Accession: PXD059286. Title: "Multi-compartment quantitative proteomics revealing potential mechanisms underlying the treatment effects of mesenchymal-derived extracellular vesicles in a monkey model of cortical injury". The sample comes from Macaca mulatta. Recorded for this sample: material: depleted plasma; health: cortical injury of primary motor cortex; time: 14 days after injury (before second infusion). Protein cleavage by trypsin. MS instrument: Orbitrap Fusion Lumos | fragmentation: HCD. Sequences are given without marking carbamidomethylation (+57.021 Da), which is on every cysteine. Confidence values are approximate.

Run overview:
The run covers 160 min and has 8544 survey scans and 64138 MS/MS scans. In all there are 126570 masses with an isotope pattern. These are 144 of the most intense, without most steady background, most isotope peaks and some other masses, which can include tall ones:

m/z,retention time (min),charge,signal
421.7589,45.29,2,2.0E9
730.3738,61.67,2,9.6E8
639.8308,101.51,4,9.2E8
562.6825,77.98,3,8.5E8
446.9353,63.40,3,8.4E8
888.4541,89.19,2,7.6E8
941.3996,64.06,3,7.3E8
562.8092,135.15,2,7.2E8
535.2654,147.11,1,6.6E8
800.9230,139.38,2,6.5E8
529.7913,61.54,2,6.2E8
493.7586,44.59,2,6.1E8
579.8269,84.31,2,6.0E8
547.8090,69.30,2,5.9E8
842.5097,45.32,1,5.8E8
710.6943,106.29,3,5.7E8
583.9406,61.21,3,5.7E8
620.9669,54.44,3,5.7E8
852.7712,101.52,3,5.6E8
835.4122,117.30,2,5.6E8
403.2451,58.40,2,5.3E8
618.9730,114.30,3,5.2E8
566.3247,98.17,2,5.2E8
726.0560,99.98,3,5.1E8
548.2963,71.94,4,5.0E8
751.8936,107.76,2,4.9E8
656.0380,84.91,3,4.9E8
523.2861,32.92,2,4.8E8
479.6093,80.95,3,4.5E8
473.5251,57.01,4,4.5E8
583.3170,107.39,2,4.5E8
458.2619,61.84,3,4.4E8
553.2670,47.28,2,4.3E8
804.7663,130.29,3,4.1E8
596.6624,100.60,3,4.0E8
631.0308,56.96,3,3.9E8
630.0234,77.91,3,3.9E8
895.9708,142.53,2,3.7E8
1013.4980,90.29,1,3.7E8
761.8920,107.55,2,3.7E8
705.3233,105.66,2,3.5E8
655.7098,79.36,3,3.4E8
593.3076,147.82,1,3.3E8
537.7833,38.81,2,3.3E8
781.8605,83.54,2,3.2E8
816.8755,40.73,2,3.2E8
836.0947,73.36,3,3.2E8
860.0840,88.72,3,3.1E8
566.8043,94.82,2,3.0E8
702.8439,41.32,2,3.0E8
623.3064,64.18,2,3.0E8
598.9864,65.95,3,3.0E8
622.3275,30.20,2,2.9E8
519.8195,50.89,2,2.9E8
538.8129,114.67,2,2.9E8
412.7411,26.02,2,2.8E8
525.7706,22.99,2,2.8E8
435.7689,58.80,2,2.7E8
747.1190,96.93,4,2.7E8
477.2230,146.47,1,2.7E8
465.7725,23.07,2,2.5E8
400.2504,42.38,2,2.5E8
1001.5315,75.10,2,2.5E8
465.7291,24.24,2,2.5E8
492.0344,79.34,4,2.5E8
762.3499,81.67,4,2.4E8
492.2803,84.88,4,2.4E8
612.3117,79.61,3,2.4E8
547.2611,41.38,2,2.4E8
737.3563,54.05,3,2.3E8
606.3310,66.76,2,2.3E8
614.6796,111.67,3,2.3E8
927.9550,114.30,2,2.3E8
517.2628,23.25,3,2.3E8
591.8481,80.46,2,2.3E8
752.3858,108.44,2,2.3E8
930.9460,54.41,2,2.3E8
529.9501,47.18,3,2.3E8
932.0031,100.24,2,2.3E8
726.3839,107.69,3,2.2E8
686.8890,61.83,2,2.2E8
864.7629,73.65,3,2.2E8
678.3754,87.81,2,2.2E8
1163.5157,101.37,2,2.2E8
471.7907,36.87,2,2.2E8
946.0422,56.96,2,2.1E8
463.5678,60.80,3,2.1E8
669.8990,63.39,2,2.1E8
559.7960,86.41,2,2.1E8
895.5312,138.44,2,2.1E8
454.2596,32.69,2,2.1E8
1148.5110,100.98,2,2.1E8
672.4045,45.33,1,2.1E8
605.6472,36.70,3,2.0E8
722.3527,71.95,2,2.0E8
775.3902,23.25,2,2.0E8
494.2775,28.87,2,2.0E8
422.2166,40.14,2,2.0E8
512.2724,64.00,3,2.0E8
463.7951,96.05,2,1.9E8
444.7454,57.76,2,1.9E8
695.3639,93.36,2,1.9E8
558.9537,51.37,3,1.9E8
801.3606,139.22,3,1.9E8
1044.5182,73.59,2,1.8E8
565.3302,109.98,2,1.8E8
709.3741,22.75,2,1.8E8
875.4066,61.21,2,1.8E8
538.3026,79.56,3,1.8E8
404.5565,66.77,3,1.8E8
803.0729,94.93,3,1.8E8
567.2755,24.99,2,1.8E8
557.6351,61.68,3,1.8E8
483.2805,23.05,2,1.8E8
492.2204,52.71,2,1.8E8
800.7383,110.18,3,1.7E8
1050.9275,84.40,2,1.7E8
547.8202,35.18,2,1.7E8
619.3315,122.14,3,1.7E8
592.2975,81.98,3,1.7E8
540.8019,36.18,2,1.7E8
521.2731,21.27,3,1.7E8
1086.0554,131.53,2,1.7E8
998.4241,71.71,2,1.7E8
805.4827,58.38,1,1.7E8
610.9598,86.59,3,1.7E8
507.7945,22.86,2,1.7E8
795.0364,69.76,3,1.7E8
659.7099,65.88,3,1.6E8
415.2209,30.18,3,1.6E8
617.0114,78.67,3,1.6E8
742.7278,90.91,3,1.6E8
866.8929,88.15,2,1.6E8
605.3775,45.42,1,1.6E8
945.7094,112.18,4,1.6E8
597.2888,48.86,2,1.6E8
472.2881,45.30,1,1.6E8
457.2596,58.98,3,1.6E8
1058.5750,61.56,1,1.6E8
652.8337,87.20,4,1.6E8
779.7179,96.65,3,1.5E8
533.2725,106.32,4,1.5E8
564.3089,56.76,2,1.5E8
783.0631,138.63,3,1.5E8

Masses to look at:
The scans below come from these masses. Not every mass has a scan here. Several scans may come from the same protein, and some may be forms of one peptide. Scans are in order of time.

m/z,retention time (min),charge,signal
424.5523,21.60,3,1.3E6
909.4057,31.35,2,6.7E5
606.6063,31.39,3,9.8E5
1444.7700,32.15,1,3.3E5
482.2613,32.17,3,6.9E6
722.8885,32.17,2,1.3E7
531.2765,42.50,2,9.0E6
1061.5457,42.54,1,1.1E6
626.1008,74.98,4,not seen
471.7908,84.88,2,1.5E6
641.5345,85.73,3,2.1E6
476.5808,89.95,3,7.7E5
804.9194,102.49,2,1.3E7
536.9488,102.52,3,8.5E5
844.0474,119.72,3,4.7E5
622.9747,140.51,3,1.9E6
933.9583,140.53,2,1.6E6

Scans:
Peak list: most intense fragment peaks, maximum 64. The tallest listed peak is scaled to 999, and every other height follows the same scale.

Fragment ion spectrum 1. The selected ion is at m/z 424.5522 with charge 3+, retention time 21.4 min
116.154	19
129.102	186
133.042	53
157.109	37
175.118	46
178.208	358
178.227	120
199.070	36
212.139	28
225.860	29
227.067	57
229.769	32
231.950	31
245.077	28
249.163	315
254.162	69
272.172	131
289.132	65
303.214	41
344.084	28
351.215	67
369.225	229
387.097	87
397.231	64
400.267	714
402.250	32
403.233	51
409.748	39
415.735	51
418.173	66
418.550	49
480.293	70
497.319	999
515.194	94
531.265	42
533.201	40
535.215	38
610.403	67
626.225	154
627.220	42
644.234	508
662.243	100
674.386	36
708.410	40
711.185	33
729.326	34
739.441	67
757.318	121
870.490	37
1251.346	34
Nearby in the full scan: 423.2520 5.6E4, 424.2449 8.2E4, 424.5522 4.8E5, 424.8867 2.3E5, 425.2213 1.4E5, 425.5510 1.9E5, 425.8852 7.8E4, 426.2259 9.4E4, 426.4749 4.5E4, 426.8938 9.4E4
Putative IDs:
  LRNLIEPEQC (confidence 65%)
Protein: Ubiquitin carboxyl-terminal hydrolase 19 (EGK_11647, G7MIN3), if the peptide is right
Explained peaks:
- y4+, 533.201
- y5+ +E, 662.243
- b4+, 497.319
- b4++, 249.163
- b5+ +I, 610.403
- b6+ +E, 739.441
- y4-H2O+, 515.194
- y5-H2O+, 644.234
- y6-H2O+, 757.318
- b4-NH3+, 480.293
- b7-H2O++, 409.748
- precursor-H2O+++, 418.550
- imm C(cam), 133.042

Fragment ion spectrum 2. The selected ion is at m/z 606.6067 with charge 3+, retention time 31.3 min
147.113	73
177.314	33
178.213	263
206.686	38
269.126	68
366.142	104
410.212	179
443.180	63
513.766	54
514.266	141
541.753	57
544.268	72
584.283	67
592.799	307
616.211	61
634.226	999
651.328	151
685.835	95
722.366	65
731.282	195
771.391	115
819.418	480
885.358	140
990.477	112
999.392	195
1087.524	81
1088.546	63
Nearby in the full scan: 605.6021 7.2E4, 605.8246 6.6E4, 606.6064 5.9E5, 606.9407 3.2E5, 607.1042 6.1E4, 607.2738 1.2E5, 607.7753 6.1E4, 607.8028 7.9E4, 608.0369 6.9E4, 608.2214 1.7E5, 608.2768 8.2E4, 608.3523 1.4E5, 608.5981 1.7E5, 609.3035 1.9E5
Putative IDs:
  SRDCDPPGNPAHGYFK (confidence 99%)
Protein: Complement component 4 binding protein beta (C4BPB, F6XIH5)
Explained peaks:
- y1+ +K, 147.113
- y4+ +GYF, 514.266
- y5+ +H, 651.328
- y6+ +A, 722.366
- y7+ +P, 819.418
- y7++, 410.212
- y9+ +GN, 990.477
- y10+ +P, 1087.524
- y10++, 544.268
- y11++ +P, 592.799
- b5+, 634.226
- b6+ +P, 731.282
- b6++, 366.142
- b8+ +PG, 885.358
- b8++, 443.180
- b9+ +N, 999.392
- y11-NH3++, 584.283
- b5-H2O+, 616.211
- int PGN, 269.126

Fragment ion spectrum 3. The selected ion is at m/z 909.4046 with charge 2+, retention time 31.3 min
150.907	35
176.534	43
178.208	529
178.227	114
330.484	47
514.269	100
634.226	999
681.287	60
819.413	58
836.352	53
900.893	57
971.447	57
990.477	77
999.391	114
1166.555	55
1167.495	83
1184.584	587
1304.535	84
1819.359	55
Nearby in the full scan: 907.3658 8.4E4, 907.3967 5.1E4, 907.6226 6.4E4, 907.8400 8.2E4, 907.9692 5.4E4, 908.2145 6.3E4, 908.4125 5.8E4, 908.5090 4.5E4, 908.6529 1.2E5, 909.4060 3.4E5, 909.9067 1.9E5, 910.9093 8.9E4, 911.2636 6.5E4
The same neutral mass as scan 2, at another charge and at about the same time. The peaks in common include scan 2's b5+, b9+, y4+, y7+ and y9+.
Putative IDs:
  SRDCDPPGNPAHGYFK (confidence 90%)
Protein: Complement component 4 binding protein beta (C4BPB, F6XIH5)
Explained peaks:
- y4+, 514.269
- y7+ +PAH, 819.413
- y9+ +GN, 990.477
- y11+ +PP, 1184.584
- b5+, 634.226
- b9+, 999.391
- b11+ +PA, 1167.495
- b12+ +H, 1304.535
- b13++ +G, 681.287
- b15++ +YF, 836.352
- precursor-NH3++, 900.893

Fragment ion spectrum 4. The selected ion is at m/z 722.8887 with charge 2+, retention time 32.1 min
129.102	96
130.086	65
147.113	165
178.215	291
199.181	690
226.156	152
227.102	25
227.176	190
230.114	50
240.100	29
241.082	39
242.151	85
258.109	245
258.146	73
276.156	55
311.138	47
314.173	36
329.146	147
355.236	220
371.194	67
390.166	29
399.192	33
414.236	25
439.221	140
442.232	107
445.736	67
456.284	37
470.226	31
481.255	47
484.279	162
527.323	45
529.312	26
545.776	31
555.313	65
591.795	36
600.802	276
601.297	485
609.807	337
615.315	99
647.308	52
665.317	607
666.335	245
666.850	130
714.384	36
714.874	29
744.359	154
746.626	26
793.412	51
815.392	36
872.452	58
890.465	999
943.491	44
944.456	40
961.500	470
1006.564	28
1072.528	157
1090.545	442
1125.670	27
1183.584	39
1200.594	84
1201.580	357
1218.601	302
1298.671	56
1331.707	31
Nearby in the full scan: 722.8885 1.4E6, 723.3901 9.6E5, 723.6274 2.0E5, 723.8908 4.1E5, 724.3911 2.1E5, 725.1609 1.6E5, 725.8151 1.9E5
Putative IDs:
  LIQEAPKPEYEK (confidence 99%)
Protein: Complement component 4 binding protein beta (C4BPB, F6XIH5)
Explained peaks:
- y1+ +K, 147.113
- y2+ +E, 276.156
- y3+ +Y, 439.221
- y5+ +PE, 665.317
- y6+ +K, 793.412
- y7+ +P, 890.465
- y7++, 445.736
- y8+ +A, 961.500
- y8++, 481.255
- y9+ +E, 1090.545
- y9++, 545.776
- y10+ +Q, 1218.601
- y10++, 609.807
- b2+ +LI, 227.176
- b3+ +Q, 355.236
- b4+ +E, 484.279
- b5+ +A, 555.313
- b9+, 1006.564
- b11+ +YE, 1298.671
- y1-H2O+, 129.102
- y1-NH3+, 130.086
- y2-H2O+, 258.146
- y5-H2O+, 647.308
- y7-H2O+, 872.452
- y8-H2O+, 943.491
- y9-H2O+, 1072.528
- y10-H2O+, 1200.594
- y10-NH3+, 1201.580
- y10-H2O++, 600.802
- y10-NH3++, 601.297
- a2+, 199.181
- a4+, 456.284
- a5+, 527.323
- precursor-NH3++, 714.384
- int PK, 226.156
- int PE, 227.102
- int QE-CO, 230.114
- int QE-H2O, 240.100
- int IQ, 242.151
- int QE, 258.109
- int QEA-H2O, 311.138
- int QEA, 329.146
- int IQE, 371.194
- int PEY, 390.166
- int IQEA, 442.232
- int PKPEY, 615.315
- int PKPEYE, 744.359

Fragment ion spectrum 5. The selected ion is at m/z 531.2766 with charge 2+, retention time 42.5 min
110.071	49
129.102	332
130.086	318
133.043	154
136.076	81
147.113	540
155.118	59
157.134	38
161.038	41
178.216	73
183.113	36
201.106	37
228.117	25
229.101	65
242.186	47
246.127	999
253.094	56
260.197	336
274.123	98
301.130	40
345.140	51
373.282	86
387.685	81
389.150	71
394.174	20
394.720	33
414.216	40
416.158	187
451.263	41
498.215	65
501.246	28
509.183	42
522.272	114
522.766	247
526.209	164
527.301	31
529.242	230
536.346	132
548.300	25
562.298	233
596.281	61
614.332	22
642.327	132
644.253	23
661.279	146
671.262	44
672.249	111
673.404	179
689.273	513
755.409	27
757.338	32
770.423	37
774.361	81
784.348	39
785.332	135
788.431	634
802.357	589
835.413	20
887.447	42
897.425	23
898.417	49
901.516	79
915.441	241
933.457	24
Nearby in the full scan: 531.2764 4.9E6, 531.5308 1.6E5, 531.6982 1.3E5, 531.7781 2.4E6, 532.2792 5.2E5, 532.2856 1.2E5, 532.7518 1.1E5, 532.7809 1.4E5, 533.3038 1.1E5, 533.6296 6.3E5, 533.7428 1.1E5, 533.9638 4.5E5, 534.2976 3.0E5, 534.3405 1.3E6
Putative IDs:
  CIDHYILK (confidence 99%)
Protein: Complement component 4 binding protein beta (C4BPB, F6XIH5)
Explained peaks:
- y1+ +K, 147.113
- y2+ +L, 260.197
- y3+ +I, 373.282
- y4+ +Y, 536.346
- y5+ +H, 673.404
- y6+ +D, 788.431
- y6++, 394.720
- y7+ +I, 901.516
- y7++, 451.263
- b2+ +CI, 274.123
- b3+ +D, 389.150
- b4+ +H, 526.209
- b5+ +Y, 689.273
- b5++, 345.140
- b6+ +I, 802.357
- b7+ +L, 915.441
- y1-H2O+, 129.102
- y1-NH3+, 130.086
- y2-H2O+, 242.186
- y6-H2O+, 770.423
- b5-H2O+, 671.262
- b6-H2O+, 784.348
- b7-H2O+, 897.425
- a1+, 133.043
- a2+, 246.127
- a4+, 498.215
- a5+, 661.279
- a6+, 774.361
- a7+, 887.447
- precursor-H2O++, 522.272
- precursor-NH3++, 522.766
- int DH, 253.094
- int HY, 301.130
- int HYI, 414.216
- int DHY, 416.158
- int HYIL, 527.301
- int IDHY, 529.242
- imm H, 110.071
- imm Y, 136.076

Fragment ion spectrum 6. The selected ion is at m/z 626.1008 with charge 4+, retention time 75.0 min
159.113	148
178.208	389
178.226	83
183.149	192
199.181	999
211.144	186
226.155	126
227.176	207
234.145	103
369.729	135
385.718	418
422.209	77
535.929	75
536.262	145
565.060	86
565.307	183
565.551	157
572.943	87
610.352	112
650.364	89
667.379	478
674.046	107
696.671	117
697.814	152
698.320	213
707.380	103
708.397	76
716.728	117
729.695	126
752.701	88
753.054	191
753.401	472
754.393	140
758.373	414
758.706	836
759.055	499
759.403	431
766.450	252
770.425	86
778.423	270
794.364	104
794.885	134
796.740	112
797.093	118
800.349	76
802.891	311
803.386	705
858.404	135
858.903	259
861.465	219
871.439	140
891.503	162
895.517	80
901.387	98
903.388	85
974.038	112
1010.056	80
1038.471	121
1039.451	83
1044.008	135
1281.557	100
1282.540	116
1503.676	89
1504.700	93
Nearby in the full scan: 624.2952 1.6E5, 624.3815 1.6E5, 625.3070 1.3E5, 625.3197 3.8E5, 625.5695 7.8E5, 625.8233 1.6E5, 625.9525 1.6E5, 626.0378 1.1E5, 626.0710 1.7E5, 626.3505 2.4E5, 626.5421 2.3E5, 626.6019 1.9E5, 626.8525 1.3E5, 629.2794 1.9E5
Putative IDs:
  LIQEAPKPEYEKALLAFQERK (confidence 90%)
Protein: Complement component 4 binding protein beta (C4BPB, F6XIH5)
Explained peaks:
- y5+, 707.380
- y6+ +A, 778.423
- y7+ +L, 891.503
- y14++, 861.465
- y16++ +PK, 974.038
- b2+ +LI, 227.176
- a2+, 199.181

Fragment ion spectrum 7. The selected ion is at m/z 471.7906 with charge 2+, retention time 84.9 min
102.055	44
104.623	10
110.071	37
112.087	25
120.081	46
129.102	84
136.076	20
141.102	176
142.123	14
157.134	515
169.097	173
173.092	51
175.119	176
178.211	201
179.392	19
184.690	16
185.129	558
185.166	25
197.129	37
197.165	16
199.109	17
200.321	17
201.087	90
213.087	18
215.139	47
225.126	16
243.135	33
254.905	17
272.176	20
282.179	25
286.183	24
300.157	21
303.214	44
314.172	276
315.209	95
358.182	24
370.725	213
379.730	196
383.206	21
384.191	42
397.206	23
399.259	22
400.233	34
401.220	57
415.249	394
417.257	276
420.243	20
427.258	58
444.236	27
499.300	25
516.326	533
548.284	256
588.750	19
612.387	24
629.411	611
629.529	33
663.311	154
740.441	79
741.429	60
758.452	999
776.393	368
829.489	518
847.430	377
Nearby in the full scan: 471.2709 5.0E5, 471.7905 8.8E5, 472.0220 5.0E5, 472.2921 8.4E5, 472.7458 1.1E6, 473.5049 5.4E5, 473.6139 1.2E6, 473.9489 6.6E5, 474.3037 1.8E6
Putative IDs:
  LAEIVKNR (confidence 65%)
  LAEVIKNR (confidence 5%)
The order of two neighbouring residues is in doubt.
Explained peaks, taking the likeliest candidate:
- y1+ +R, 175.119
- y3+ +KN, 417.257
- y4+ +V, 516.326
- y5+ +I, 629.411
- y5++, 315.209
- y6+ +E, 758.452
- y6++, 379.730
- y7+ +A, 829.489
- y7++, 415.249
- b2+ +LA, 185.129
- b3+ +E, 314.172
- b4+ +I, 427.258
- y3-NH3+, 400.233
- y4-NH3+, 499.300
- y5-NH3+, 612.387
- y6-H2O+, 740.441
- y6-NH3+, 741.429
- y6-H2O++, 370.725
- a2+, 157.134
- a4+, 399.259
- int AE-CO, 173.092
- int AE, 201.087
- int EI-CO, 215.139
- int EI-H2O, 225.126
- int EI, 243.135
- imm E, 102.055
- imm R-NH3, 112.087

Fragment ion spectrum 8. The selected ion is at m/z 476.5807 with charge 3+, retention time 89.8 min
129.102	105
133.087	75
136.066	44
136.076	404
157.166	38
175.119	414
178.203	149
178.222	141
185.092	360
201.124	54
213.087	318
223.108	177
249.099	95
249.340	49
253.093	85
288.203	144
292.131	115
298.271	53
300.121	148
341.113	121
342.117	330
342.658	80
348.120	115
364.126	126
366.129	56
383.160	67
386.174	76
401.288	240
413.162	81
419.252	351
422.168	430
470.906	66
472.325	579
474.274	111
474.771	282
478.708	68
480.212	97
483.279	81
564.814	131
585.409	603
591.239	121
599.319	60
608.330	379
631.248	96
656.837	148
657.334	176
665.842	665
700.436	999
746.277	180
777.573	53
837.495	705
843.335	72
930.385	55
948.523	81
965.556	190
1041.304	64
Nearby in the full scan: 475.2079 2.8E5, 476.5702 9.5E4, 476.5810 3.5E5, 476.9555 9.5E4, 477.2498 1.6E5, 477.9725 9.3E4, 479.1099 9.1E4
Putative IDs: unknown

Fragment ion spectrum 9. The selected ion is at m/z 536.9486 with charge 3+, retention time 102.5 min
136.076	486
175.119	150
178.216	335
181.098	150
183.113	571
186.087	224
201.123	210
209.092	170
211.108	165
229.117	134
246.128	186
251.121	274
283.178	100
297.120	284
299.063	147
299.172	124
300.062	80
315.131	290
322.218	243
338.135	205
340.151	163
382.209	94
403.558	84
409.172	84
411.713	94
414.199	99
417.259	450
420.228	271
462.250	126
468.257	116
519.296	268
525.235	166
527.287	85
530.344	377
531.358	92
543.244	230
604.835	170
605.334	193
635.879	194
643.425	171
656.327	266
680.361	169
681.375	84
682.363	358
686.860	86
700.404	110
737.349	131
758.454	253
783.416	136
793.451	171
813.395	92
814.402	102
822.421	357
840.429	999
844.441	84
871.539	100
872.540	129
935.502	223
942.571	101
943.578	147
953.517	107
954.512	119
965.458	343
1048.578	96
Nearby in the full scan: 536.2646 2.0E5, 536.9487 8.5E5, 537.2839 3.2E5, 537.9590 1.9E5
Putative IDs:
  EVEGQILGTYVCIK (confidence 99%)
Protein: Complement component 4 binding protein beta (C4BPB, F6XIH5)
Explained peaks:
- y3+ +CIK, 420.228
- y4+ +V, 519.296
- y5+ +Y, 682.363
- y6+ +T, 783.416
- y7+ +G, 840.429
- y8+ +L, 953.517
- b2+ +EV, 229.117
- b5+ +EGQ, 543.244
- b6+ +I, 656.327
- y7-H2O+, 822.421
- y7-H2O++, 411.713
- y8-H2O+, 935.502
- y8-H2O++, 468.257
- y9-H2O+, 1048.578
- b2-H2O+, 211.108
- b3-H2O+, 340.151
- b5-H2O+, 525.235
- a2+, 201.123
- int EGQ-H2O, 297.120
- int GQI, 299.172
- int EGQ, 315.131
- int VEGQ, 414.199
- imm Y, 136.076

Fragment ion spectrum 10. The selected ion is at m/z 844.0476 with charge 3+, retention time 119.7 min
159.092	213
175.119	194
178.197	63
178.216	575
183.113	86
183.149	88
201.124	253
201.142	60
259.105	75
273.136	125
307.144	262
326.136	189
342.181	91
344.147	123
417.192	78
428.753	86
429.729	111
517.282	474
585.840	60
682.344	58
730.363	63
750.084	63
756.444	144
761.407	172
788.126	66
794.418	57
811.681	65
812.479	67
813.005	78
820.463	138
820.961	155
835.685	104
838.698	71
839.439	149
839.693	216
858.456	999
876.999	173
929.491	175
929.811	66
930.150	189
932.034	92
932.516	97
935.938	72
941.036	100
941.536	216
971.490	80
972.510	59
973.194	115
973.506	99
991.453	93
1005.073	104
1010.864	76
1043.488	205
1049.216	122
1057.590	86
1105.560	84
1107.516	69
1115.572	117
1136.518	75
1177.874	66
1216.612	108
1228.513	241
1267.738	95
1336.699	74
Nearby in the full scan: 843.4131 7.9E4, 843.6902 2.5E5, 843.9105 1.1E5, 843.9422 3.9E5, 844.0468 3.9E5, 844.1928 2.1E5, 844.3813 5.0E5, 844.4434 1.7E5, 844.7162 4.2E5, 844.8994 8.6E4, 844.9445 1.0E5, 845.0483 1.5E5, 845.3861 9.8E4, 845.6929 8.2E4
Putative IDs:
  GSNWSQCLEDHTWAPPFPICK (confidence 99%)
Protein: Complement component 4 binding protein beta (C4BPB, F6XIH5)
Explained peaks:
- y2+ +CK, 307.144
- y4+ +PI, 517.282
- y6+ +PF, 761.407
- y7+ +P, 858.456
- y7++, 429.729
- y8+ +A, 929.491
- y9+ +W, 1115.572
- y10+ +T, 1216.612
- y15++, 935.938
- y17++ +SQ, 1043.488
- y18++ +W, 1136.518
- b3+ +GSN, 259.105
- y16-NH3++, 991.453
- int PPF, 342.181
- imm W, 159.092

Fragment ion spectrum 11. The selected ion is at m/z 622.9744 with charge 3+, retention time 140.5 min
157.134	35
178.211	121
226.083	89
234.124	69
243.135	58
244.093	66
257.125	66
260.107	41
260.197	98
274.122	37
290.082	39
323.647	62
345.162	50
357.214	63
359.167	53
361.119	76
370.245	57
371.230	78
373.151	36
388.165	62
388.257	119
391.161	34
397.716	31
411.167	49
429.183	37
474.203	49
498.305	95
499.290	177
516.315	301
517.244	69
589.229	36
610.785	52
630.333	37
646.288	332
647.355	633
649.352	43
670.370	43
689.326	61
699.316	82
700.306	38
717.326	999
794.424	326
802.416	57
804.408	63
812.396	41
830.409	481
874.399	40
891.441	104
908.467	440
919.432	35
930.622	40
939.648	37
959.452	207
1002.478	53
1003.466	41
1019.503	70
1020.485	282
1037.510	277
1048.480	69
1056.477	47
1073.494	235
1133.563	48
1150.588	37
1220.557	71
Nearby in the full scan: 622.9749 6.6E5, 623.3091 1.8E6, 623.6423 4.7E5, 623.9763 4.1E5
Putative IDs:
  KDLCEAIENFMQQLK (confidence 99%)
Protein: Complement component 4 binding protein beta (C4BPB, F6XIH5)
Explained peaks:
- y2+ +LK, 260.197
- y3+ +Q, 388.257
- y4+ +Q, 516.315
- y5+ +M, 647.355
- y6+ +F, 794.424
- y6++, 397.716
- y7+ +N, 908.467
- y8+ +E, 1037.510
- y9+ +I, 1150.588
- y13++, 812.396
- b3+ +KDL, 357.214
- b4+ +C, 517.244
- b5+ +E, 646.288
- b5++, 323.647
- b6+ +A, 717.326
- b6++, 359.167
- b7+ +I, 830.409
- b8+ +E, 959.452
- b9+ +N, 1073.494
- b10+ +F, 1220.557
- b10++, 610.785
- y3-H2O+, 370.245
- y3-NH3+, 371.230
- y4-H2O+, 498.305
- y4-NH3+, 499.290
- y5-NH3+, 630.333
- y7-NH3+, 891.441
- y8-H2O+, 1019.503
- y8-NH3+, 1020.485
- y9-NH3+, 1133.563
- b6-H2O+, 699.316
- b9-NH3+, 1056.477
- a6+, 689.326
- a7+, 802.416
- int EN-H2O, 226.083
- int IE, 243.135
- int EN, 244.093
- int QQ, 257.125
- int MQ, 260.107
- int LC, 274.122
- int CE, 290.082
- int CEA, 361.119
- int ENF-H2O, 373.151
- int MQQ, 388.165
- int ENF, 391.161
- int LCEA, 474.203

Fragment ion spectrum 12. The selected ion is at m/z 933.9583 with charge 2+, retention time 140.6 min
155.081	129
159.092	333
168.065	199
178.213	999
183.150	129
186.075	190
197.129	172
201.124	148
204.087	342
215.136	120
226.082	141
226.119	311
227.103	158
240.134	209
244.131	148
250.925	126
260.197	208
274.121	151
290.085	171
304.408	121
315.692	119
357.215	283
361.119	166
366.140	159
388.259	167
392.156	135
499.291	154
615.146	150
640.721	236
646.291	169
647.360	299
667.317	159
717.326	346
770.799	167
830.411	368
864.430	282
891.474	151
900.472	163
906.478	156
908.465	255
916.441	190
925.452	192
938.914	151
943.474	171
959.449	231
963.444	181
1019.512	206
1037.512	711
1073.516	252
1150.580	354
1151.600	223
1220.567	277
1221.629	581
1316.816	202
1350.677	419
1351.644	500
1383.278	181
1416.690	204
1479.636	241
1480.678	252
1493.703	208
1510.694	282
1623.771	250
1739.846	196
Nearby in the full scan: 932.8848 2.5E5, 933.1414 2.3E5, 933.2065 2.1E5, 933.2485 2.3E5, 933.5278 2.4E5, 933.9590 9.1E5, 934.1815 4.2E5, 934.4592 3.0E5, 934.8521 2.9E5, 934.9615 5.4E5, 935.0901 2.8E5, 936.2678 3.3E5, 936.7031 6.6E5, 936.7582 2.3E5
Same neutral mass as scan 11, in a different charge state and at about the same time. Recurring here: that scan's b8+, b10+, y2+, y3+, y5+, y7+, y8+ and y9+.
Putative IDs:
  KDLCEAIENFMQQLK (confidence 99%)
Protein: Complement component 4 binding protein beta (C4BPB, F6XIH5)
Explained peaks:
- y2+ +LK, 260.197
- y3+ +Q, 388.259
- y5+ +MQ, 647.360
- y7+ +NF, 908.465
- y8+ +E, 1037.512
- y9+ +I, 1150.580
- y10+ +A, 1221.629
- y11+ +E, 1350.677
- y12+ +C, 1510.694
- y13+ +L, 1623.771
- b2+ +KD, 244.131
- b3+ +L, 357.215
- b5+ +CE, 646.291
- b6+ +A, 717.326
- b7+ +I, 830.411
- b8+ +E, 959.449
- b10+ +NF, 1220.567
- b12+ +MQ, 1479.636
- y4-NH3+, 499.291
- y8-H2O+, 1019.512
- y11-NH3++, 667.317
- y12-NH3+, 1493.703
- b2-H2O+, 226.119
- b2-NH3+, 227.103
- precursor-NH3++, 925.452
- int LC, 274.121
- int CEA, 361.119

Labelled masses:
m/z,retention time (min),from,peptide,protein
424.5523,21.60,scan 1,LRNLIEPEQC (uncertain),"Ubiquitin carboxyl-terminal hydrolase 19 (G7MIN3), if the peptide is right"
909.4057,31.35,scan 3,SRDCDPPGNPAHGYFK,C4BPB
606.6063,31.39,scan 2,SRDCDPPGNPAHGYFK,C4BPB
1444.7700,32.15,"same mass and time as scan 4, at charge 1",LIQEAPKPEYEK,C4BPB
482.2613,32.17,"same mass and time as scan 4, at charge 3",LIQEAPKPEYEK,C4BPB
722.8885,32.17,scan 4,LIQEAPKPEYEK,C4BPB
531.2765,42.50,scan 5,CIDHYILK,C4BPB
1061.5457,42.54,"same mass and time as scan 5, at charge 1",CIDHYILK,C4BPB
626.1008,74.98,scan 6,LIQEAPKPEYEKALLAFQERK,C4BPB
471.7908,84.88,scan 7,LAEIVKNR (uncertain),-
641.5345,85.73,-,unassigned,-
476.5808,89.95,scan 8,unassigned,-
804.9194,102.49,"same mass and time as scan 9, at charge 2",EVEGQILGTYVCIK,C4BPB
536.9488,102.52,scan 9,EVEGQILGTYVCIK,C4BPB
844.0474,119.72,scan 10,GSNWSQCLEDHTWAPPFPICK,C4BPB
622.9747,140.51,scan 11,KDLCEAIENFMQQLK,C4BPB
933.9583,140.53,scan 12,KDLCEAIENFMQQLK,C4BPB

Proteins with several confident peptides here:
- Scans 2, 3, 4, 5, 6, 9, 10, 11 and 12: 7 peptides of Complement component 4 binding protein beta (C4BPB, F6XIH5). These scans cover residues 38-51, 107-151 and 193-227 of its 252 residues.